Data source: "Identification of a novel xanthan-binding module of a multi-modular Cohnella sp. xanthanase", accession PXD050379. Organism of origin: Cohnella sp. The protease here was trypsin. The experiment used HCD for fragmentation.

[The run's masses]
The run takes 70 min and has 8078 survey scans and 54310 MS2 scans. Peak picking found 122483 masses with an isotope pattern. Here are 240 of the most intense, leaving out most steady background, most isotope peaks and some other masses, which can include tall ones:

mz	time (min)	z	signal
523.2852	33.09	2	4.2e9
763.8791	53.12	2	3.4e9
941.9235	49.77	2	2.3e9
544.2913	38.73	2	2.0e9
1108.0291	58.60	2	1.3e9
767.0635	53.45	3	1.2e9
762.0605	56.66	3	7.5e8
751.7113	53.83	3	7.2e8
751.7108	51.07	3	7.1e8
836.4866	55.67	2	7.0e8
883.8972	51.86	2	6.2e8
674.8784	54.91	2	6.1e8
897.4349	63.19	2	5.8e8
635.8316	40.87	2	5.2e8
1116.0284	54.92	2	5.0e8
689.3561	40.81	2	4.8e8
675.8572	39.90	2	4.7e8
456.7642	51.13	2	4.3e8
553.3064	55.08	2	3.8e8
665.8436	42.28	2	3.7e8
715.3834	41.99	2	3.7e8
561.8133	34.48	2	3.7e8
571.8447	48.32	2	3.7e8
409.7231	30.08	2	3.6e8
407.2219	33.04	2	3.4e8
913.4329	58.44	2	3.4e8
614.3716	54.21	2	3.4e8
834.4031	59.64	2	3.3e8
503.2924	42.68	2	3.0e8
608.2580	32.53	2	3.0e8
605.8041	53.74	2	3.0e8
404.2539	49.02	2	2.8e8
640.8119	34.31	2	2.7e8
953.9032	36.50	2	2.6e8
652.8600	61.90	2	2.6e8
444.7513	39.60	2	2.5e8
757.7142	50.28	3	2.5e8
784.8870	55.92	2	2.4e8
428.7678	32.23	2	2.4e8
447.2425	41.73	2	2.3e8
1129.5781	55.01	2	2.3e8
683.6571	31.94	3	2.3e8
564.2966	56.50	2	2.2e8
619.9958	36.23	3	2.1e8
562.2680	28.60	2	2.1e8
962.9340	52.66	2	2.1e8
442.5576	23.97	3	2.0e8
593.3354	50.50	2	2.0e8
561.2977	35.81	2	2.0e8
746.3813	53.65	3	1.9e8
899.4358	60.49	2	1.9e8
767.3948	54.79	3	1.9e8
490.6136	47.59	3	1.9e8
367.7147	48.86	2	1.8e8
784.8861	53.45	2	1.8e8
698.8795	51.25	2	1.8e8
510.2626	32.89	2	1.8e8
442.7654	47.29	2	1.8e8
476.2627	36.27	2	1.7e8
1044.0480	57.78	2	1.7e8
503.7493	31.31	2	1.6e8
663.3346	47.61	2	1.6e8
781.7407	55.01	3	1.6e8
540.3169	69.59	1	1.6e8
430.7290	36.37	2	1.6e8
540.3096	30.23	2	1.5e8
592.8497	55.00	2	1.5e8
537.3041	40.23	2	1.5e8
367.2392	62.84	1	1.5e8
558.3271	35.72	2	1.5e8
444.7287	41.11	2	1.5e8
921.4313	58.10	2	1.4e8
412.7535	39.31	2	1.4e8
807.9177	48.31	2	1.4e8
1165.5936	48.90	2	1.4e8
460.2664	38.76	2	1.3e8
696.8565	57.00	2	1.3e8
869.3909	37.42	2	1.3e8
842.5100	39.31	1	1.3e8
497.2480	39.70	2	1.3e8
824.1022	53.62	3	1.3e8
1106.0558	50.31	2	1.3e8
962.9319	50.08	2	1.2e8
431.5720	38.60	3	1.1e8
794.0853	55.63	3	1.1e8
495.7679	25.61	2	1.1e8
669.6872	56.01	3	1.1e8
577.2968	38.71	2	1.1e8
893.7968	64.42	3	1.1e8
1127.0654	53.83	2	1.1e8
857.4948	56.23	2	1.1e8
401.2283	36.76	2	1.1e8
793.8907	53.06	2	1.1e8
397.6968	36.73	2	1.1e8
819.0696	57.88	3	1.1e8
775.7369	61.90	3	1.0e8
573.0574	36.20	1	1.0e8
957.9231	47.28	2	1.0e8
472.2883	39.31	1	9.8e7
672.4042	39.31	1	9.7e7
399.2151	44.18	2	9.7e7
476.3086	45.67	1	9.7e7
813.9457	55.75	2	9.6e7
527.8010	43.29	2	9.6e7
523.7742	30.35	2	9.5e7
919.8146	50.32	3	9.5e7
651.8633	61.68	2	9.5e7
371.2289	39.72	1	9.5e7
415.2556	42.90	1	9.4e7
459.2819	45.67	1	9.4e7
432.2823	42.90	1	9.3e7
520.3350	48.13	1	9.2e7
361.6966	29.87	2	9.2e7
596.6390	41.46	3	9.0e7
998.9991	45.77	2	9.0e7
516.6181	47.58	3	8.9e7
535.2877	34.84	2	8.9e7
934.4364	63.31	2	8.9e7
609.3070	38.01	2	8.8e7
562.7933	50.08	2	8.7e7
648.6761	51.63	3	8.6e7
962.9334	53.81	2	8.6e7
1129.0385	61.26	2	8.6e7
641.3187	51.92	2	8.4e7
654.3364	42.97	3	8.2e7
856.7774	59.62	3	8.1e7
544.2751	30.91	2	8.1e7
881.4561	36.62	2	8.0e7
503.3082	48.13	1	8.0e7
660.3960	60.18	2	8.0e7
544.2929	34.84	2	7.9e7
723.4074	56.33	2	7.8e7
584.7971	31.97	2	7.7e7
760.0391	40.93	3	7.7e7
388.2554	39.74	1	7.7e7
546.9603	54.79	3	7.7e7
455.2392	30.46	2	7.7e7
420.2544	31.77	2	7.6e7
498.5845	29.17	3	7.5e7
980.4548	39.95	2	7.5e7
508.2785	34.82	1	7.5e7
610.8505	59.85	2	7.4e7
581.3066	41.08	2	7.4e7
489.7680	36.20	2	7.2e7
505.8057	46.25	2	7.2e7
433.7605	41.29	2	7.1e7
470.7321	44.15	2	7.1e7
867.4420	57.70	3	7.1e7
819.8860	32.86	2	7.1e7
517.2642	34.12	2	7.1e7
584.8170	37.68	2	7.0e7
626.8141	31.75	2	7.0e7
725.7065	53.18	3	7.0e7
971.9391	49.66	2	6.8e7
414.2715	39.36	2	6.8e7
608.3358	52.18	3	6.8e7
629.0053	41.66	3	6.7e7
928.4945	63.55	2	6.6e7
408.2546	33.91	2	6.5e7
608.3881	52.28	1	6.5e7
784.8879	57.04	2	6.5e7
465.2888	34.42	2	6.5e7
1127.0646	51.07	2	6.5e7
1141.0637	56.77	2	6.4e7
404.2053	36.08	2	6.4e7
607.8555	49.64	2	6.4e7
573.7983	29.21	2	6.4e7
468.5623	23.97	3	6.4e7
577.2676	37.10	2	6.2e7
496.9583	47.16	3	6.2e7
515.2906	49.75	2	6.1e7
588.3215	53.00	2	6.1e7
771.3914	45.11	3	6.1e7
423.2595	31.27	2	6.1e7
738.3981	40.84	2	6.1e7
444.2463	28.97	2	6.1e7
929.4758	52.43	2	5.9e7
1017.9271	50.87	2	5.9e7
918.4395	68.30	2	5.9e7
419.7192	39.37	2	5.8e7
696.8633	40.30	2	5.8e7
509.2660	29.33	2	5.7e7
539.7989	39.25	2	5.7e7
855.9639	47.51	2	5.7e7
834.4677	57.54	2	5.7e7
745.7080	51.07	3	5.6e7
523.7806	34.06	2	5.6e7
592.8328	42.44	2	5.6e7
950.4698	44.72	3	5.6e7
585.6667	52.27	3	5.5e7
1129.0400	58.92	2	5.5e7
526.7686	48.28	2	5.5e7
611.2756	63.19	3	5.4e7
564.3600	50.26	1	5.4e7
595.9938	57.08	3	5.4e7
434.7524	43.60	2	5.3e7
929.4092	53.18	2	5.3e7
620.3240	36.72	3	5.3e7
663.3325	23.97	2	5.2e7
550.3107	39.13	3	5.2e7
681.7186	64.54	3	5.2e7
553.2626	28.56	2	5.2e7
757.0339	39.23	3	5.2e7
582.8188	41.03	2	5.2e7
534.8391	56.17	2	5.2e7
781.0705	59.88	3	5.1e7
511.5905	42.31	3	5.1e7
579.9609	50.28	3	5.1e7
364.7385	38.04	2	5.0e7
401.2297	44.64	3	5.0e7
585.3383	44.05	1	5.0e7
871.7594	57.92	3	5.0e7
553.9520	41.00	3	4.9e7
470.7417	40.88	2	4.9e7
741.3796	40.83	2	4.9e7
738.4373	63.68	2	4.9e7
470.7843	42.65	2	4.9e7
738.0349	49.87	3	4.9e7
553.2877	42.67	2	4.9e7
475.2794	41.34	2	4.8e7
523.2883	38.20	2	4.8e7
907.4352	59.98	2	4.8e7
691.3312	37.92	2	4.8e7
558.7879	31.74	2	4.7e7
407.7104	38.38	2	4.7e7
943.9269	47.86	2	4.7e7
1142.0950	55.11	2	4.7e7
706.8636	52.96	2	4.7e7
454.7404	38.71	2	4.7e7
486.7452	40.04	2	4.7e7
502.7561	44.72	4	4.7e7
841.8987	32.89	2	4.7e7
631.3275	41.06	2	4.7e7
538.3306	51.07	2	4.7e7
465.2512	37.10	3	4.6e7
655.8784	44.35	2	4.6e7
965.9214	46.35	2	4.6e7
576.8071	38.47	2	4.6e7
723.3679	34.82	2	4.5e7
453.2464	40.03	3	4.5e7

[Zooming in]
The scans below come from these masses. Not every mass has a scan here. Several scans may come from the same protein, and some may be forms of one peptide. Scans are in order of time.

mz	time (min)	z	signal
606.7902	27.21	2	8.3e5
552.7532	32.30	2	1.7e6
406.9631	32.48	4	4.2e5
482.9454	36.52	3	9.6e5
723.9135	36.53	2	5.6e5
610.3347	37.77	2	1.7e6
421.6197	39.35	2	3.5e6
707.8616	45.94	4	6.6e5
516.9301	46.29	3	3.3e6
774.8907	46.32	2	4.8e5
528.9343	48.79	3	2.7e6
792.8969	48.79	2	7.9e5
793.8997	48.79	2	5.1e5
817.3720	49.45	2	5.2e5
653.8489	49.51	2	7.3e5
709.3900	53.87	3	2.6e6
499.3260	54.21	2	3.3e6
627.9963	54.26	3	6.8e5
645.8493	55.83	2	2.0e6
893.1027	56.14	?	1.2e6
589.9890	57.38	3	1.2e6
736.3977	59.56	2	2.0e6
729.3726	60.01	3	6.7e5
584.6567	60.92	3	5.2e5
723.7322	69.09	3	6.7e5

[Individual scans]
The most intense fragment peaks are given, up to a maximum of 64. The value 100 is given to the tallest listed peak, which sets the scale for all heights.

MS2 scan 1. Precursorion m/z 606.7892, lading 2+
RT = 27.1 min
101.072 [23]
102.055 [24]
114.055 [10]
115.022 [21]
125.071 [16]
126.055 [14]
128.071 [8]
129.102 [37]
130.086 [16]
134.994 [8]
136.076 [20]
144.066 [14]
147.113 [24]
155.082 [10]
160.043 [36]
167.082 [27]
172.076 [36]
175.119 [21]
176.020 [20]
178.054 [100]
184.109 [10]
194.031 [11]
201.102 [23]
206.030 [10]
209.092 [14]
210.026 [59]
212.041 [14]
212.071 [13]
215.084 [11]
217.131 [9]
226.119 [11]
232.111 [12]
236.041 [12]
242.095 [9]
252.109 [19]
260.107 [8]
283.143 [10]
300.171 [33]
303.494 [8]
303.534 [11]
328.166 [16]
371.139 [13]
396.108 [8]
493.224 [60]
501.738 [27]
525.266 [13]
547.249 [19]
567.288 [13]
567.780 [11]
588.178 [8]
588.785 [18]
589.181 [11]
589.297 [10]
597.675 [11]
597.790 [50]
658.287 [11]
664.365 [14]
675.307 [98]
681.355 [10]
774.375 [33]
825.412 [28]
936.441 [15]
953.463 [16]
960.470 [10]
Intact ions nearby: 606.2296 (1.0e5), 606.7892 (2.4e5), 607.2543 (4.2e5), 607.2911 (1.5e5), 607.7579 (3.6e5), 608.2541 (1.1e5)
Best hit: QMQGSGVNTYK (99%)
Peak labels:
597.79	precursor-H2O²⁺
129.10	y1-H2O
825.41	y8
147.11	y1
101.07	a1
136.08	immonium Y
953.46	y9
130.09	y1-NH3
936.44	y9-NH3
371.14	b3-NH3
525.27	y4
232.11	a2
681.36	y6
242.10	b2-H2O
260.11	b2

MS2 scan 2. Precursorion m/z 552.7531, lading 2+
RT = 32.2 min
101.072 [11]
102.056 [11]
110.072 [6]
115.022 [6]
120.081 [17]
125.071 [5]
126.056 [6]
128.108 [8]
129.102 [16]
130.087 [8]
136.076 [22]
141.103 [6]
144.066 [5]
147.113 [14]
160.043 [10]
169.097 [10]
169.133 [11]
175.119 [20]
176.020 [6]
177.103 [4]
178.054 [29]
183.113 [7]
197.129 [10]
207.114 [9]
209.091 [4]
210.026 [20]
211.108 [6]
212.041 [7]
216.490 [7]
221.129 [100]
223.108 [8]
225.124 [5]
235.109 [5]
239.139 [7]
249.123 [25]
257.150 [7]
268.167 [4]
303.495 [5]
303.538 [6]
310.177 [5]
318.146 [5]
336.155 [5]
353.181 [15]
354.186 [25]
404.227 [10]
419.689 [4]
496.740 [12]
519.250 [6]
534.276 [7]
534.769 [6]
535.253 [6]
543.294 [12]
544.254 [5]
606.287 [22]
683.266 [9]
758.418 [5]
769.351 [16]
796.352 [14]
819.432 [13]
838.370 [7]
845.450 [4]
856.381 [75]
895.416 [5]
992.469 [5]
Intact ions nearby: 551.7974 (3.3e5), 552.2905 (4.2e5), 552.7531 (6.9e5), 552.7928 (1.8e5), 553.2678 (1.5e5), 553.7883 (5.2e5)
Best hit: TFSYSDTQR (99%)
Peak labels:
221.13	a2
856.38	y7
249.12	b2
606.29	y5
136.08	immonium Y
175.12	y1
120.08	immonium F
769.35	y6
101.07	immonium Q
404.23	y3
683.27	b6-H2O
207.11	FS-CO internal
838.37	y7-H2O
519.25	y4
318.15	b3-H2O
336.16	b3
235.11	FS internal
419.69	y7-H2O²⁺

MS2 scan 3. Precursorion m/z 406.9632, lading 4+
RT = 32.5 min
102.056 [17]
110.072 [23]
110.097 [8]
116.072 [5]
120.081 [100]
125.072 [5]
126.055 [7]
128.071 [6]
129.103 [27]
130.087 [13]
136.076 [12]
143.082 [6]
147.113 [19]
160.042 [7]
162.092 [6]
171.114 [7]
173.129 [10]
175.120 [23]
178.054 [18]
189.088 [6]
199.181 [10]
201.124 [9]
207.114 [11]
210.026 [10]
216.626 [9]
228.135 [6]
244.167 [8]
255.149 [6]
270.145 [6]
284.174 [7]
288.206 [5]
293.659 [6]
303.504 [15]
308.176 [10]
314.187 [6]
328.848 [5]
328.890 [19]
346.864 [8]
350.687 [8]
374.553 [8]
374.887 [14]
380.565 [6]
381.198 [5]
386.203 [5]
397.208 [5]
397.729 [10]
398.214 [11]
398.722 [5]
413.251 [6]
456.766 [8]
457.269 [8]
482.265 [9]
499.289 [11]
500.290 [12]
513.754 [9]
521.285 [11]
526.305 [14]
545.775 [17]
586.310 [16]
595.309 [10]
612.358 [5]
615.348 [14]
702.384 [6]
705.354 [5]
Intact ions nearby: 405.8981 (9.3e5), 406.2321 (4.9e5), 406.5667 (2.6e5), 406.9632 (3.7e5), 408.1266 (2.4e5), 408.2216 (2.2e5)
Best hit: FSTVVHGGHSPETLR at M+1 (80%)
Peak labels:
120.08	immonium F
175.12	y1
110.07	immonium H
102.06	immonium E
545.78	y10²⁺
586.31	y11-H2O²⁺
615.35	y5
500.29	y4-H2O
207.11	a2
595.31	y11²⁺
308.18	y5²⁺
702.38	y6
288.21	y2
397.21	y11³⁺

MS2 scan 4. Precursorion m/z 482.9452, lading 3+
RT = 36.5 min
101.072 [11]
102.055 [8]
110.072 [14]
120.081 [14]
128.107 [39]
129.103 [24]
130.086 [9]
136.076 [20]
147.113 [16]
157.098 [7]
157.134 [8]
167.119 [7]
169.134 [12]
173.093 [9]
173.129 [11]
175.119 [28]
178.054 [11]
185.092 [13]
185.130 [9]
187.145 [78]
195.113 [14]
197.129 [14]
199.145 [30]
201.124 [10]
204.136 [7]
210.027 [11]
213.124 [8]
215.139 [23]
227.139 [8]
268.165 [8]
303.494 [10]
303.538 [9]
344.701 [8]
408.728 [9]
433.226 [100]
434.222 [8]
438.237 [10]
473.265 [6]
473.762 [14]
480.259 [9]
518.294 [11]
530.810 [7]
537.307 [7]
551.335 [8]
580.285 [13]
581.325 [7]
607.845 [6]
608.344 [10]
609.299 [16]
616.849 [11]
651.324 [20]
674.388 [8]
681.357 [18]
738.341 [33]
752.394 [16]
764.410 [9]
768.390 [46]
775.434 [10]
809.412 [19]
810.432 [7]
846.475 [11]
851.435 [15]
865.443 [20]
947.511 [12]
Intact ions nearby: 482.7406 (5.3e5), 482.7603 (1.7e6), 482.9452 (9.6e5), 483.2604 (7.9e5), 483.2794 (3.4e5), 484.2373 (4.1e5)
Best hit: TLATLTATGQDKVK (99%)
Peak labels:
187.15	a2
129.10	y1-H2O
215.14	b2
147.11	y1
197.13	b2-H2O
947.51	y9
101.07	immonium Q
616.85	y12²⁺
846.48	y8
775.43	y7
608.34	y12-NH3²⁺
130.09	y1-NH3
268.17	b3-H2O
674.39	y6
530.81	y10²⁺
581.33	y11²⁺
607.85	y12-H2O²⁺
Likely interfering peptide: LSIAYQNR/2 at m/z 482.77, with y1 175.12, b2 201.12, y4 580.29, y5 651.32, y6 764.41, y7 851.44

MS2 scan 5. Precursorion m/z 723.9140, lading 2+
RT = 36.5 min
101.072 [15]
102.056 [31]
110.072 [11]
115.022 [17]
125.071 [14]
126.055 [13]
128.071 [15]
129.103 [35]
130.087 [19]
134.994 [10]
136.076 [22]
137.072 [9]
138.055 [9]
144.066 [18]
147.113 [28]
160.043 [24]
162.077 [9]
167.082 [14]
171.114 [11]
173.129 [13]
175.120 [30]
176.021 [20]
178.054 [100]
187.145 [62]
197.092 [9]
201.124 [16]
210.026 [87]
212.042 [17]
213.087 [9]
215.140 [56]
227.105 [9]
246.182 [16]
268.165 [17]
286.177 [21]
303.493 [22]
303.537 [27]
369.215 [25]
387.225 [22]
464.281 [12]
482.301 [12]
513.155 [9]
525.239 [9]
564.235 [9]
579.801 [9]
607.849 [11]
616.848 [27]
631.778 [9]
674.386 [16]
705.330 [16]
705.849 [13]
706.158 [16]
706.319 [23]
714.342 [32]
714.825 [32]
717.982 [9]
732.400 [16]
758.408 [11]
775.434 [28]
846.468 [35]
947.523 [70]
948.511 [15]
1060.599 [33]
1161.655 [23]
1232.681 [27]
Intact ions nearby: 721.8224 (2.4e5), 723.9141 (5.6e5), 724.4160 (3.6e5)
The same neutral mass as scan 4, at another charge and at about the same time. Shared peaks include scan 4's b2, y1, y6, y7, y8, y9 and y12²⁺.
Best hit: TLATLTATGQDKVK (99%)
Peak labels:
947.52	y9
187.15	a2
215.14	b2
846.47	y8
129.10	y1-H2O
1060.60	y10
147.11	y1
775.43	y7
1232.68	y12
616.85	y12²⁺
369.22	b4-H2O
1161.66	y11
387.23	b4
286.18	b3
130.09	y1-NH3
268.17	b3-H2O
674.39	y6
246.18	y2
101.07	immonium Q
482.30	b5-H2O
607.85	y12-H2O²⁺
758.41	y7-NH3

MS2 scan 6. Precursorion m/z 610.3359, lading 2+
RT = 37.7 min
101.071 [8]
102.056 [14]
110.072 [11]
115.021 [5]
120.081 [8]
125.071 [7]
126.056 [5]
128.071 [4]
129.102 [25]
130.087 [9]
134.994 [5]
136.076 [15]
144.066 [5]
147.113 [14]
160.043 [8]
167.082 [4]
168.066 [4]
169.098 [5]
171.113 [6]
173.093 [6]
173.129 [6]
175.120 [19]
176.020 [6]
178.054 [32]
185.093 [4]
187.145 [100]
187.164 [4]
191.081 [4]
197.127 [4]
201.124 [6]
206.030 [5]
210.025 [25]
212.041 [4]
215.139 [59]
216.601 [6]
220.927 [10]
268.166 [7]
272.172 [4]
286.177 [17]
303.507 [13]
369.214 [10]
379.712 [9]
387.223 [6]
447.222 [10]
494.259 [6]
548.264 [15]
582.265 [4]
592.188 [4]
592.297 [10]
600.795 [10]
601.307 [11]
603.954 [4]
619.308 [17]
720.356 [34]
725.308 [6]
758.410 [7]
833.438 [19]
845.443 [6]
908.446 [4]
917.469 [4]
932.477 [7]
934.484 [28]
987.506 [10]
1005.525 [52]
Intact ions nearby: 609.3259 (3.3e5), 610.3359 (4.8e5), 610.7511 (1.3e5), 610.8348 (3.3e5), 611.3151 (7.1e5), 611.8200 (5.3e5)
Against scan 5, the neutral mass is about 227.16 Da lighter. Recurring here: that scan's b2, b3, b4 and y1. Moved by the same mass: that scan's y6 to 447.22 (y4 here), y7 to 548.26 (y5 here), y8 to 619.31 (y6 here), y9 to 720.36 (y7 here), y10 to 833.44 (y8 here).
Best hit: TLATLTATGQDK (99%)
Peak labels:
187.15	a2
215.14	b2
1005.53	y10
720.36	y7
934.48	y9
129.10	y1-H2O
833.44	y8
619.31	y6
286.18	b3
548.26	y5
147.11	y1
369.21	b4-H2O
447.22	y4
987.51	y10-H2O
130.09	y1-NH3
101.07	immonium Q
268.17	b3-H2O
387.22	b4
494.26	y10-H2O²⁺
173.09	AT internal
917.47	y9-NH3
197.13	b2-H2O

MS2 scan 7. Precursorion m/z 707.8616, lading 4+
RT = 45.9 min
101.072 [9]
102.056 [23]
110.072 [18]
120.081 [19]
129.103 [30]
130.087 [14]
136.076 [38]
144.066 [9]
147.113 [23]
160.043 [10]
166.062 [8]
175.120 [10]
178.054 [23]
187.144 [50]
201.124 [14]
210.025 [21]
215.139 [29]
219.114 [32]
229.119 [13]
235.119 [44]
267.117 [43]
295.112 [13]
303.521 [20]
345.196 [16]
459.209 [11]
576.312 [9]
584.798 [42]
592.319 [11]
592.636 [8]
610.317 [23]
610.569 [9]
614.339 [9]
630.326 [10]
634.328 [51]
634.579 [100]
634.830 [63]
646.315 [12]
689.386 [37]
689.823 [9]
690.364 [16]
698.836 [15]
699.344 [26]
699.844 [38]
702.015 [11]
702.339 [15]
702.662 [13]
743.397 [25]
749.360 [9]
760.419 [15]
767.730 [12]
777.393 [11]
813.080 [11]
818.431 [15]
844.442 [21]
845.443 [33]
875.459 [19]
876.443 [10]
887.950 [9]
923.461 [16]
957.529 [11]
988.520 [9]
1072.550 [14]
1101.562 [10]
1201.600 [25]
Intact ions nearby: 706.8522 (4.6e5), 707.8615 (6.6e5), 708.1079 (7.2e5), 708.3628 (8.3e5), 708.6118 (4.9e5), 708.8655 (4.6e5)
Best hit: YMPHVEIIEYHGDQKLDAPSGTSIK (90%)
Peak labels:
634.58	y23⁴⁺ 13C
634.83	y23⁴⁺ 13C2
634.33	y23⁴⁺
267.12	a2
136.08	immonium Y
689.39	y7
845.44	y23³⁺
129.10	y1-H2O
743.40	y8-NH3
147.11	y1
102.06	immonium E
875.46	y9
110.07	immonium H
345.20	y7²⁺
923.46	y17²⁺
760.42	y8
130.09	y1-NH3
295.11	b2
813.08	y22³⁺
592.32	y6
777.39	y15²⁺
576.31	PHVEI internal
988.52	y10
101.07	immonium Q
614.34	y12-NH3²⁺

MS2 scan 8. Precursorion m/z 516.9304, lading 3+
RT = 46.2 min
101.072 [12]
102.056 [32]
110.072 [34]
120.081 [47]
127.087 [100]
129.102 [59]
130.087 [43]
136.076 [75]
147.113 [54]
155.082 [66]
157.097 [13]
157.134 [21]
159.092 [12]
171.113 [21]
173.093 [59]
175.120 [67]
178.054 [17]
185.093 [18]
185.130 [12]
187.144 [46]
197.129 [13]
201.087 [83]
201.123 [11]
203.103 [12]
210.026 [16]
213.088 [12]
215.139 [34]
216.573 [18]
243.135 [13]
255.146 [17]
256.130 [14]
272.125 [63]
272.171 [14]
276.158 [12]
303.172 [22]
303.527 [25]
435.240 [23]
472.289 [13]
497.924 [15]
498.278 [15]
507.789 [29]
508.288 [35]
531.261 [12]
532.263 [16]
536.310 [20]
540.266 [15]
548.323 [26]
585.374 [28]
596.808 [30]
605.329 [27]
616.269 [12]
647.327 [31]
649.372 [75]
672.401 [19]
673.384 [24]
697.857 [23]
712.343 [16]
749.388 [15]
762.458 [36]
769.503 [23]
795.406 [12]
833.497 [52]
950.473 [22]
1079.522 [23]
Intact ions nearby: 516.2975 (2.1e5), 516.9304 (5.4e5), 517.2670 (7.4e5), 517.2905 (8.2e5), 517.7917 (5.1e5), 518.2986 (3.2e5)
Best hit: GPTTLENYHFLEK (99%)
Peak labels:
127.09	a2
136.08	immonium Y
155.08	b2
129.10	y1-H2O
147.11	y1
120.08	immonium F
130.09	y1-NH3
110.07	immonium H
102.06	immonium E
647.33	y10²⁺
596.81	y9²⁺
697.86	y11²⁺
1079.52	y8
950.47	y7
536.31	y4
540.27	y8²⁺
497.92	y12³⁺
256.13	b3
531.26	y8-H2O²⁺
276.16	y2

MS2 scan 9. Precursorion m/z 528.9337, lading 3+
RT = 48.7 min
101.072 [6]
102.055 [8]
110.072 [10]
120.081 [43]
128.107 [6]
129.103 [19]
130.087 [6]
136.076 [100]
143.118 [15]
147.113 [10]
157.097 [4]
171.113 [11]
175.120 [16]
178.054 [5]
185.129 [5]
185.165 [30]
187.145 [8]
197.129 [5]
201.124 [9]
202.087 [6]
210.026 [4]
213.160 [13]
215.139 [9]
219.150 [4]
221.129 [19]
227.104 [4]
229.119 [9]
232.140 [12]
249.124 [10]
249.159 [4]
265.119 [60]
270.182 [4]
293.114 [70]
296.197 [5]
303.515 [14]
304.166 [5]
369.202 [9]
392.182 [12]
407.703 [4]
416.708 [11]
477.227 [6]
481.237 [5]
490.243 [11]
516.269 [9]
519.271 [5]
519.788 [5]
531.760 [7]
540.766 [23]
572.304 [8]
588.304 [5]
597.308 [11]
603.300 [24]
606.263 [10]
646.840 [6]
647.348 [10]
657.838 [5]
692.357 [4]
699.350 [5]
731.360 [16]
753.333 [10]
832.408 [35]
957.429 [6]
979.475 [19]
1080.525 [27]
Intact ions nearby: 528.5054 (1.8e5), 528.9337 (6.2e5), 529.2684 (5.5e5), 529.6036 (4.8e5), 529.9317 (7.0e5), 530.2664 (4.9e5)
Best hit: YEVITFTQSFHGR (99%)
Peak labels:
136.08	immonium Y
293.11	b2
265.12	a2
120.08	immonium F
832.41	y7
185.17	VI-CO internal
1080.53	y9
603.30	y5
540.77	y9²⁺
221.13	TF-CO internal
979.48	y8
175.12	y1
731.36	y6
213.16	VI internal
232.14	y2
392.18	b3
416.71	y7²⁺
490.24	y8²⁺
597.31	y10²⁺
249.12	TF internal
110.07	immonium H
215.14	IT internal
369.20	y3
201.12	EV-CO internal
516.27	y4
229.12	EV internal
102.06	immonium E
187.15	IT-CO internal
531.76	y9-H2O²⁺
646.84	y11²⁺
101.07	immonium Q
197.13	IT-H2O internal
588.30	b5-H2O
481.24	y8-H2O²⁺
407.70	y7-H2O²⁺

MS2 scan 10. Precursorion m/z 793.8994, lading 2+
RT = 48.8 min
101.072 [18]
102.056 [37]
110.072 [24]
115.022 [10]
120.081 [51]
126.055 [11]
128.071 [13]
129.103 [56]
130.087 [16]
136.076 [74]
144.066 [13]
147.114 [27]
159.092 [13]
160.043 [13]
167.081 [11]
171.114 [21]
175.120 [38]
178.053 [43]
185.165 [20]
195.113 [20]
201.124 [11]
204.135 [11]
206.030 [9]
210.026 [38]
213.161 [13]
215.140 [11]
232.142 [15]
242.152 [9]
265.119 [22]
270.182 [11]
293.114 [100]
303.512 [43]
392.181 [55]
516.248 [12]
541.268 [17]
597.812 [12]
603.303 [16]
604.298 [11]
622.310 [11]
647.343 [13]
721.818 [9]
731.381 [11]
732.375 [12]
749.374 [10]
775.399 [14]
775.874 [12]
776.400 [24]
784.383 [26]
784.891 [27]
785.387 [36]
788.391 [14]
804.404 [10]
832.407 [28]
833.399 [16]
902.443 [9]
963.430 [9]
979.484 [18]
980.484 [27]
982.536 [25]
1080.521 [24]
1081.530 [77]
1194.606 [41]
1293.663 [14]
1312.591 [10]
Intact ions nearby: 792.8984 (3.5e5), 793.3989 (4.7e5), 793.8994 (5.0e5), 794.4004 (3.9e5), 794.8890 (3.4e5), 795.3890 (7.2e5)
Best hit: YEVITFTQ[Deamidated]SFHGR at M+1 (45%) or YEVITFTQSFHGR at M+2 (40%)
A deamidated peptide is hard to tell from a heavier isotope of the unmodified one.
Peak labels for the first candidate:
293.11	b2
136.08	immonium Y
392.18	b3
120.08	immonium F
1194.61	y10
175.12	y1
102.06	immonium E
785.39	precursor-H2O²⁺ 13C2
784.89	precursor-H2O²⁺ 13C
784.38	precursor-H2O²⁺
110.07	immonium H
265.12	a2
603.30	y5
833.40	y7
232.14	y2
1293.66	y11
647.34	y11²⁺
963.43	y8-NH3

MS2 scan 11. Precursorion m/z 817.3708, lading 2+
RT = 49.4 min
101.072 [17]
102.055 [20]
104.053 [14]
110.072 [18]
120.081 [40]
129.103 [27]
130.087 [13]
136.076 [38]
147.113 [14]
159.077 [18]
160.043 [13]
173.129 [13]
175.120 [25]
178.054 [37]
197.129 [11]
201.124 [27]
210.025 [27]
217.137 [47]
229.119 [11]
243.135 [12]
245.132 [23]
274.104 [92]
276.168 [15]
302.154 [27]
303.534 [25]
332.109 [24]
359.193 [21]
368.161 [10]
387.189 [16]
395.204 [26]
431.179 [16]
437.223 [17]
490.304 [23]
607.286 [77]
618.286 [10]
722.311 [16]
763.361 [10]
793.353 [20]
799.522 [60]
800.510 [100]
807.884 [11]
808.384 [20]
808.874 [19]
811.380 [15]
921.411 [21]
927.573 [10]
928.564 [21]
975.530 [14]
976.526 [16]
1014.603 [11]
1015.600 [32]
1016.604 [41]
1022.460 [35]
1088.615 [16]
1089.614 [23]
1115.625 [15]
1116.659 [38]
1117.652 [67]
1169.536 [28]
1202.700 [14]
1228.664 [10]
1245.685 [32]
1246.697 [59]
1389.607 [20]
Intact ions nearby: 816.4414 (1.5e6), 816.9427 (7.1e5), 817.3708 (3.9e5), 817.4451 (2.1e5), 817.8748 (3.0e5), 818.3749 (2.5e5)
Best hit: MIGYFTQADPDYGR (99%)
Peak labels:
607.29	y5
217.14	a2
120.08	immonium F
136.08	immonium Y
1022.46	y9
1169.54	y10
302.15	b3
395.20	y3
175.12	y1
245.13	b2
921.41	y8
793.35	y7
1389.61	y12
101.07	immonium Q
722.31	y6
104.05	immonium M
368.16	GYF internal

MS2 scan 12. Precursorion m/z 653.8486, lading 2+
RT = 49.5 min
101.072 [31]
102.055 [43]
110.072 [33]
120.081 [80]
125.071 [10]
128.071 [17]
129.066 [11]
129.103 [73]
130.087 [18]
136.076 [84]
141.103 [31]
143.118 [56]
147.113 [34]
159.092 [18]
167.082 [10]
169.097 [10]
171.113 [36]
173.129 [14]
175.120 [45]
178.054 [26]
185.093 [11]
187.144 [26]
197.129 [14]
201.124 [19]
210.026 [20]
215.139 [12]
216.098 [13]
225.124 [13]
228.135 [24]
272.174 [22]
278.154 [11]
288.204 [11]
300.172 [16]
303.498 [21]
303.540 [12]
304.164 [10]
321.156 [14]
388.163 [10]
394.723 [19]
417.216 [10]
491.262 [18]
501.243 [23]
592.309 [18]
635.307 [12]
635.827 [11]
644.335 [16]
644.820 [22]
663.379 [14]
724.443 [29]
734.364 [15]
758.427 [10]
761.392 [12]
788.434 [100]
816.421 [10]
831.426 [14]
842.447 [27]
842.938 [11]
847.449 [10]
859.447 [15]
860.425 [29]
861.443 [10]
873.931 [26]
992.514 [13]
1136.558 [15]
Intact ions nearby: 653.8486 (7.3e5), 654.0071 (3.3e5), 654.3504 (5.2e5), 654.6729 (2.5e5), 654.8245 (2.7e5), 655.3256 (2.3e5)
Best hit: GIGSGFPVGAM[Oxidation]LGK (90%)
Peak labels:
788.43	y8
120.08	immonium F
129.10	y1-H2O
143.12	a2
171.11	b2
147.11	y1
228.14	b3
501.24	b6-H2O
394.72	y8²⁺
130.09	y1-NH3
592.31	y6
1136.56	y12
992.51	y10

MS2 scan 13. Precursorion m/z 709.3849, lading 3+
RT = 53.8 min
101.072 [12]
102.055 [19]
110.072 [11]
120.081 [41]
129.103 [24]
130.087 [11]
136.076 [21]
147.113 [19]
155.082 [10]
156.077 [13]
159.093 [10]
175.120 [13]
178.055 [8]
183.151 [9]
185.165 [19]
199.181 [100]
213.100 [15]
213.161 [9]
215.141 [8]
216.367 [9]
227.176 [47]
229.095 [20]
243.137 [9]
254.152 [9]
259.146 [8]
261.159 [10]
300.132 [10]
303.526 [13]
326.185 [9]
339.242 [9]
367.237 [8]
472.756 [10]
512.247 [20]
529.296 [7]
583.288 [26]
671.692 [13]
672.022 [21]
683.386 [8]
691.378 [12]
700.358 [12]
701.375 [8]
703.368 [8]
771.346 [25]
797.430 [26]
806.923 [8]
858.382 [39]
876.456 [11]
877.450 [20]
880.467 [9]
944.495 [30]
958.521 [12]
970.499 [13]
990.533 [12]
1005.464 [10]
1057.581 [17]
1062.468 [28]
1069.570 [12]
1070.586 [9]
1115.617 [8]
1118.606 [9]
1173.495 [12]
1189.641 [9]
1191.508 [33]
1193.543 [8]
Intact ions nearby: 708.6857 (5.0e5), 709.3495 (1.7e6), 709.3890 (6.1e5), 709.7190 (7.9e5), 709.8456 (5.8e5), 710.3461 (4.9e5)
Best hit: LPGVFAQQEVIFGGHGQTLK (90%)
Peak labels:
120.08	immonium F
944.50	y9
797.43	y8
129.10	y1-H2O
672.02	y19³⁺ 13C
102.06	immonium E
147.11	y1
1057.58	y10
970.50	b9
671.69	y19³⁺
101.07	immonium Q
990.53	b19²⁺
1069.57	b10
958.52	y18²⁺
130.09	y1-NH3
110.07	immonium H
472.76	y9²⁺
339.24	a4
183.15	a2
254.15	PGV internal
880.47	y16²⁺
806.92	y15²⁺
367.24	b4
683.39	y6
703.37	precursor-H2O³⁺
529.30	y10²⁺

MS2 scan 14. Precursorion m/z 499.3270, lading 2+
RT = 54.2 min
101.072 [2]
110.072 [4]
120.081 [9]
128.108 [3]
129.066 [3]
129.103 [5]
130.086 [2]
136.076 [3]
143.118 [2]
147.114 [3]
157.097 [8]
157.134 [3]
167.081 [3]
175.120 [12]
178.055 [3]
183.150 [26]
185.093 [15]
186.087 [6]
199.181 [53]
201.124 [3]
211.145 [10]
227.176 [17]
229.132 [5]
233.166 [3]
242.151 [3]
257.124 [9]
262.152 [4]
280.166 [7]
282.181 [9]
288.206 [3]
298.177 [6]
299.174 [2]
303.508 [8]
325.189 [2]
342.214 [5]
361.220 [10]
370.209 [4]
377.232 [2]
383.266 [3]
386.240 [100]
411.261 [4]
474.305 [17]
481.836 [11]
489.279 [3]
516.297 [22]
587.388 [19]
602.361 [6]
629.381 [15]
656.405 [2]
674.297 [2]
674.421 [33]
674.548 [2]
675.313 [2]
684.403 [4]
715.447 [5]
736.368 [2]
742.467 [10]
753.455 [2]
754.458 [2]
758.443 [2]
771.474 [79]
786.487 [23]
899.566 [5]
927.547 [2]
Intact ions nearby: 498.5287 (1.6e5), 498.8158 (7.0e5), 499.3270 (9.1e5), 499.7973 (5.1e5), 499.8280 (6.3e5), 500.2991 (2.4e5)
Best hit: LLPSLLVSR (99%)
Peak labels:
386.24	y7²⁺
771.47	y7
199.18	a2
674.42	y6
183.15	LP-CO internal
587.39	y5
227.18	b2
474.31	y4
185.09	PS internal
175.12	y1
211.15	LP internal
361.22	y3
157.10	PS-CO internal
280.17	LPS-H2O internal
298.18	LPS internal
411.26	b4
262.15	y2
201.12	SL internal
167.08	PS-H2O internal
383.27	a4
656.41	y6-H2O
377.23	y7-H2O²⁺

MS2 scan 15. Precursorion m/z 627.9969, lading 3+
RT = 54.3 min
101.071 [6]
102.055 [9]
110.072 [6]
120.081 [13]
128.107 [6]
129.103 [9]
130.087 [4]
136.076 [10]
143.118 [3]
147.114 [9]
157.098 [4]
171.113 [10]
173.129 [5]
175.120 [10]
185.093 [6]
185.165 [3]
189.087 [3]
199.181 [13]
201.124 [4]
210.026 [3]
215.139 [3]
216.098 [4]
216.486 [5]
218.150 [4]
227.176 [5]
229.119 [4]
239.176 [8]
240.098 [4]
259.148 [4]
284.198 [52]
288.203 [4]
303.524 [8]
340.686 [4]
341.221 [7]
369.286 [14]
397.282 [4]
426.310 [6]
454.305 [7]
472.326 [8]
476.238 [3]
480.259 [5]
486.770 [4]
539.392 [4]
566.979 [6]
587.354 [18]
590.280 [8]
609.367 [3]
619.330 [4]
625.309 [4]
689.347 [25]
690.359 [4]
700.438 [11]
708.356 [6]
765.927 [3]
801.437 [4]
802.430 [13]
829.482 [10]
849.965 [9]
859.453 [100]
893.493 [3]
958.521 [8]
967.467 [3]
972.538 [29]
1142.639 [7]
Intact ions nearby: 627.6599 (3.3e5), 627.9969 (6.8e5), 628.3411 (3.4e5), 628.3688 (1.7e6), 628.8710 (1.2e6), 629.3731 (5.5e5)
Best hit: TSKDYLSQEEIDALLR at M+1 (99%)
Peak labels:
587.35	y5
700.44	y6
136.08	immonium Y
175.12	y1
829.48	y7
102.06	immonium E
472.33	y4
958.52	y8
708.36	b6
101.07	immonium Q
288.20	y2
189.09	b2

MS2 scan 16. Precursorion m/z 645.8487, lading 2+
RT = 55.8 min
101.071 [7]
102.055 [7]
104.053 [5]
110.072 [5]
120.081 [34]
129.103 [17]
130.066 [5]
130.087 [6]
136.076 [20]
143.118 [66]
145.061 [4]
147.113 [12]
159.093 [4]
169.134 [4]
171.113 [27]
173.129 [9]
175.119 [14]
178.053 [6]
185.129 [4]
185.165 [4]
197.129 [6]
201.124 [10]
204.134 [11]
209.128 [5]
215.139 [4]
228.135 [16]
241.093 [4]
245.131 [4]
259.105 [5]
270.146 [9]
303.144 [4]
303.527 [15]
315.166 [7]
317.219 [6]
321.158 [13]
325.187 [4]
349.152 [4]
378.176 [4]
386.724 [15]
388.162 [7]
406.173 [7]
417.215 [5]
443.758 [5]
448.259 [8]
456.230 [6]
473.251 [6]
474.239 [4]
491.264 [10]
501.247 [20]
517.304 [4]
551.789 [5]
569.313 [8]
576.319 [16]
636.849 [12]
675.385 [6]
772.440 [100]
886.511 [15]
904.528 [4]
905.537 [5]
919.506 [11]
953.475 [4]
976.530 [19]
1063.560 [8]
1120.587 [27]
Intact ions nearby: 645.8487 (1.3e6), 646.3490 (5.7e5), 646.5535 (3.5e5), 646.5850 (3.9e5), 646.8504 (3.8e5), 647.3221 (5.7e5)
Compared with scan 12, the neutral mass is about 16.00 Da lighter. The peaks in common include scan 12's b2, b3 and y1. Moved by the same mass, divided by the ion's charge: scan 12's y6 to 576.32, y8 to 772.44, y8²⁺ to 386.72, y10 to 976.53.
Best hit: GIGSGFPVGAMLGK (99%)
Peak labels:
772.44	y8
143.12	a2
120.08	immonium F
1120.59	y12
171.11	b2
501.25	b6-H2O
976.53	y10
129.10	y1-H2O
228.14	b3
576.32	y6
386.72	y8²⁺
147.11	y1
636.85	precursor-H2O²⁺
204.13	y2
919.51	y9
1063.56	y11
569.31	PVGAML internal
448.26	y4
315.17	b4
197.13	PV internal
317.22	y3
675.39	y7
456.23	PVGAM internal
130.09	y1-NH3
551.79	y12-H2O²⁺
104.05	immonium M
325.19	PVGA internal
145.06	GS internal
169.13	PV-CO internal
349.15	GSGF internal
245.13	FP internal

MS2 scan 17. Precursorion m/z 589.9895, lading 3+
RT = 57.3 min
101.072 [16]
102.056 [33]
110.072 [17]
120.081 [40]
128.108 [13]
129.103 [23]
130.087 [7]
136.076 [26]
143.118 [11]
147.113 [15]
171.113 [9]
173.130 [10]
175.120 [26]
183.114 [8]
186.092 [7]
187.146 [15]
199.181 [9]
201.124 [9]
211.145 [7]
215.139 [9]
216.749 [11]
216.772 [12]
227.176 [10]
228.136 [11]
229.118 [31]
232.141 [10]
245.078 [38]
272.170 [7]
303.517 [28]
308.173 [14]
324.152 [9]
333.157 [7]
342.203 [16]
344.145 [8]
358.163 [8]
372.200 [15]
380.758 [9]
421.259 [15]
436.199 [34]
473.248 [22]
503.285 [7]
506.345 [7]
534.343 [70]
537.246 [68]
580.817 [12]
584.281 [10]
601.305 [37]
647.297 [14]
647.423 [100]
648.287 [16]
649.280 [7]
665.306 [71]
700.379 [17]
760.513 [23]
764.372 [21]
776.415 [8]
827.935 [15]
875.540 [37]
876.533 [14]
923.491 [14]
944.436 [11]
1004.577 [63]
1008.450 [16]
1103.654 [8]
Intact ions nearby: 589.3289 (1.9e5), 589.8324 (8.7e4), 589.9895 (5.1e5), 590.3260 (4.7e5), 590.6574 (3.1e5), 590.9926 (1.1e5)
Best hit: HGLLLILDEVQTGM[Oxidation]GR (99%)
Peak labels:
647.42	b6
665.31	y6
534.34	b5
537.25	y5
1004.58	b9
245.08	DE internal
601.31	y6-CH4SO
875.54	b8
436.20	y4
102.06	immonium E
229.12	LD internal
175.12	y1
760.51	b7
473.25	y5-CH4SO
764.37	y7
700.38	y7-CH4SO
110.07	immonium H
101.07	immonium Q
648.29	y6-NH3
342.20	ILD internal
1008.45	y9
421.26	b4
372.20	y4-CH4SO
308.17	b3
647.30	y6-H2O
228.14	VQ internal
143.12	GL-CO internal
232.14	y2
227.18	LL internal
199.18	LL-CO internal
324.15	y6-H2O²⁺
171.11	GL internal
201.12	LD-CO internal
380.76	b7²⁺
1103.65	b10
358.16	LDE internal
344.15	DEV internal
333.16	y6²⁺
506.35	a5

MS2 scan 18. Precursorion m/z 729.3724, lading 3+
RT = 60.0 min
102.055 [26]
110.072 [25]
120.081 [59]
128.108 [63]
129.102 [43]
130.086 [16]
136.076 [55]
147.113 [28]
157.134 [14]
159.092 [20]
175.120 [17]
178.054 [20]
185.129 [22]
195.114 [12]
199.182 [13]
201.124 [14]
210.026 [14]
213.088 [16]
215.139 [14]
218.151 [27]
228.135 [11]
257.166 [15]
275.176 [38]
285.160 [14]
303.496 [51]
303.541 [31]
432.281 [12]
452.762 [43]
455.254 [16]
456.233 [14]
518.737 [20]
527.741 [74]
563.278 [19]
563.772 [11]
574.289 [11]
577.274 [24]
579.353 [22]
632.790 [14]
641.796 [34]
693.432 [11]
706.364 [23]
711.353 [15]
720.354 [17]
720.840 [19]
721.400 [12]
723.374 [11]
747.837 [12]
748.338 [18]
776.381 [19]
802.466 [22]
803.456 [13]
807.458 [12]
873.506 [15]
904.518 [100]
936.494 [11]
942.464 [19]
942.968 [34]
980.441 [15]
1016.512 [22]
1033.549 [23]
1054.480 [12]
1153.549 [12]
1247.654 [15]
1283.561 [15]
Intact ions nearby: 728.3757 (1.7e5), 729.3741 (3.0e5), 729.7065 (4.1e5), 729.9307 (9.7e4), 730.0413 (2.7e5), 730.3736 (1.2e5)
Best hit: [Acetyl]-LFAHQHYDVEPDIFTLAK (65%)
Peak labels:
904.52	y8
527.74	b8²⁺
128.11	a1
120.08	immonium F
136.08	immonium Y
129.10	y1-H2O
452.76	y8²⁺
275.18	a2
641.80	b10²⁺
942.97	y16²⁺ 13C
147.11	y1
218.15	y2
102.06	immonium E
110.07	immonium H
577.27	b9²⁺
1033.55	y9
579.35	y5
185.13	LA internal
1016.51	y9-NH3
518.74	b8-H2O²⁺
942.46	y16²⁺
776.38	b6
748.34	b12²⁺ 13C
213.09	PD internal
130.09	y1-NH3
1247.65	y11
632.79	b10-H2O²⁺
215.14	TL internal
201.12	y2-NH3
285.16	b2-H2O
157.13	LA-CO internal
1153.55	b9
807.46	y7
1054.48	b8
747.84	b12²⁺
432.28	y4
723.37	precursor-H2O³⁺
574.29	PDIFT internal

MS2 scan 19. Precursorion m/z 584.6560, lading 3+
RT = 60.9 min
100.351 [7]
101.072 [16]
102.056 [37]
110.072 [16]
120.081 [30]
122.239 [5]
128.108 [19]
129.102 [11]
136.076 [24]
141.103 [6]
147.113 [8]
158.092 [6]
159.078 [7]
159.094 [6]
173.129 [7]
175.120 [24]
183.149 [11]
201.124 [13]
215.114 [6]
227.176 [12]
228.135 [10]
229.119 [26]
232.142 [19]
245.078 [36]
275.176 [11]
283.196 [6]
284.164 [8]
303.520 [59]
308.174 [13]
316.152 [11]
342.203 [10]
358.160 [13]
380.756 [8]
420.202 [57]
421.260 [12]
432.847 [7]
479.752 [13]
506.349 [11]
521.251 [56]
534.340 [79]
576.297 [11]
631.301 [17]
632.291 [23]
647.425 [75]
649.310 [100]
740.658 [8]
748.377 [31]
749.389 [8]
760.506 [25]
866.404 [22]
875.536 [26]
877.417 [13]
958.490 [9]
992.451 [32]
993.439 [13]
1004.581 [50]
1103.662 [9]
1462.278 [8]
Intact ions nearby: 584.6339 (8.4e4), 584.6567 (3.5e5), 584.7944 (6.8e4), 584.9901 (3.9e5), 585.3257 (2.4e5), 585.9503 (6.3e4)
Compared with scan 17, this peptide measures about 16.00 Da lighter. Recurring here: scan 17's b6, b7, b7²⁺, b8, b9, b10, y1 and y2. Moved by the same mass: that scan's y4 to 420.20, y5 to 521.25, y6 to 649.31, y7 to 748.38, y9 to 992.45.
Best hit: HGLLLILDEVQTGMGR (99%)
Peak labels:
649.31	y6
534.34	b5
647.43	b6
420.20	y4
521.25	y5
1004.58	b9
102.06	immonium E
245.08	DE internal
992.45	y9
748.38	y7
229.12	LD internal
875.54	b8
760.51	b7
175.12	y1
632.29	y6-NH3
232.14	y2
631.30	y6-H2O
110.07	immonium H
101.07	immonium Q
308.17	b3
877.42	y8
358.16	LDE internal
201.12	LD-CO internal
421.26	b4
227.18	LL internal
316.15	y6-H2O²⁺
506.35	a5
342.20	ILD internal
228.14	VQ internal
1103.66	b10
380.76	b7²⁺
159.08	TG internal
215.11	y2-NH3
158.09	y1-NH3

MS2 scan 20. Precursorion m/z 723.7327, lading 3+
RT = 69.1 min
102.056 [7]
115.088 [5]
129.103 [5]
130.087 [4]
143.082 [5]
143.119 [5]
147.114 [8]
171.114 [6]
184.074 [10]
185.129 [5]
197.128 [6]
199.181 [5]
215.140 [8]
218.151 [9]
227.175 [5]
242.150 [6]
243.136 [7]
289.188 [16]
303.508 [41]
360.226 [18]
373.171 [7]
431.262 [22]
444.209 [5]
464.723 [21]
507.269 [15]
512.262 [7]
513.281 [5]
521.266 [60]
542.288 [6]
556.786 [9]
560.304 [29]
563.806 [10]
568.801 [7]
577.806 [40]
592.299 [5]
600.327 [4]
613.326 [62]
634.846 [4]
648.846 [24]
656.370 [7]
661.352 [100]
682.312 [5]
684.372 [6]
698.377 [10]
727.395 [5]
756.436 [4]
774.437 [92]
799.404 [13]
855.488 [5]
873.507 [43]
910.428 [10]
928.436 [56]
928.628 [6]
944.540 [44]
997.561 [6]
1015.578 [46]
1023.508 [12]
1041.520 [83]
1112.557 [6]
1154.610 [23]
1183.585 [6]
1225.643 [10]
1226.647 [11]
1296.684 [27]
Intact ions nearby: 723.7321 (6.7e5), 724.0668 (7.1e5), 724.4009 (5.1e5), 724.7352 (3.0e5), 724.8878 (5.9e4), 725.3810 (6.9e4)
Best hit: EDIDRAVELIAAVLTEAAAAK (99%)
Peak labels:
661.35	y7
774.44	y8
1041.52	b9
613.33	b11²⁺
521.27	b9²⁺
928.44	b8
1015.58	y11
944.54	y10
873.51	y9
577.81	b10²⁺
560.30	y6
1296.68	b12
648.85	b12²⁺
1154.61	b10
431.26	y5
464.72	b8²⁺
360.23	y4
289.19	y3
799.40	b7
1023.51	b9-H2O
1226.65	b11 13C
1225.64	b11
910.43	b8-H2O
698.38	b13²⁺
218.15	y2
147.11	y1
215.14	LT internal
102.06	a1
373.17	TEAA internal
568.80	b10-H2O²⁺
512.26	b9-H2O²⁺
243.14	EL internal
242.15	AAV internal
171.11	AV internal
997.56	y11-H2O
542.29	y6-H2O
197.13	LT-H2O internal
185.13	IA internal
855.49	y9-H2O
129.10	y1-H2O
199.18	LI-CO internal
227.18	LI internal
682.31	b6-H2O
143.08	AA internal
143.12	AV-CO internal
115.09	AA-CO internal
130.09	y1-NH3
756.44	y8-H2O

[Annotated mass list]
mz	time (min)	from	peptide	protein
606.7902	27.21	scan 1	QMQGSGVNTYK	Catalase (A0ABT6TPJ9)
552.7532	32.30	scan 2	TFSYSDTQR	Catalase (A0ABT6TPJ9)
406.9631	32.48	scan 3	FSTVVHGGHSPETLR at M+1 (uncertain)	Catalase (A0ABT6TPJ9), if the peptide is right
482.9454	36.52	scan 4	TLATLTATGQDKVK	argD
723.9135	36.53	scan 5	TLATLTATGQDKVK	argD
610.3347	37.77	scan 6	TLATLTATGQDK	argD
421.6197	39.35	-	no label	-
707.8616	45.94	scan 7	YMPHVEIIEYHGDQKLDAPSGTSIK	dapB
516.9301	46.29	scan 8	GPTTLENYHFLEK	Catalase (A0ABT6TPJ9)
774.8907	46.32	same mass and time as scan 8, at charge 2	GPTTLENYHFLEK	Catalase (A0ABT6TPJ9)
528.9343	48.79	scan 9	YEVITFTQSFHGR	argD
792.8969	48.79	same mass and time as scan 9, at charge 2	YEVITFTQSFHGR	argD
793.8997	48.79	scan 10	YEVITFTQ[Deamidated]SFHGR at M+1 (uncertain)	argD
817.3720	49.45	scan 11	MIGYFTQADPDYGR	Catalase (A0ABT6TPJ9)
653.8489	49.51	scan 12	GIGSGFPVGAM[Oxidation]LGK	argD
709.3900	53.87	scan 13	LPGVFAQQEVIFGGHGQTLK	dapB
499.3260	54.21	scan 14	LLPSLLVSR	argD
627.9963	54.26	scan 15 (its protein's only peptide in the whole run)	TSKDYLSQEEIDALLR at M+1	fliY (rests on one peptide)
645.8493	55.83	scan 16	GIGSGFPVGAMLGK	argD
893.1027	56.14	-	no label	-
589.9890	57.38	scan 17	HGLLLILDEVQTGM[Oxidation]GR	argD
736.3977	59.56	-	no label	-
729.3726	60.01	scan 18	[Acetyl]-LFAHQHYDVEPDIFTLAK (uncertain)	argD, if the peptide is right
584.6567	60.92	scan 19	HGLLLILDEVQTGMGR	argD
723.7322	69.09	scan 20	EDIDRAVELIAAVLTEAAAAK	argD

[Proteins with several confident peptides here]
- Scans 1, 2, 8 and 11: 4 peptides of Catalase (KB449_27805, A0ABT6TPJ9, Cohnella hashimotonis). These scans cover residues 42-54, 210-220, 355-363 and 481-494 of its 534 residues. Scan 3 may belong here too.
- Scans 4, 5, 6, 9, 10, 12, 14, 16, 17, 19 and 20: 7 peptides of Acetylornithine aminotransferase (argD, A0ABT6TVM3, Cohnella hashimotonis). These scans cover residues 119-145, 206-221, 243-256 and 361-390 of its 393 residues. Scan 18 may belong here too.
- Scans 7 and 13: 2 peptides of 4-hydroxy-tetrahydrodipicolinate reductase (dapB, A0ABT6TGT4, Cohnella hashimotonis). These scans cover residues 146-170 and 211-230 of its 267 residues.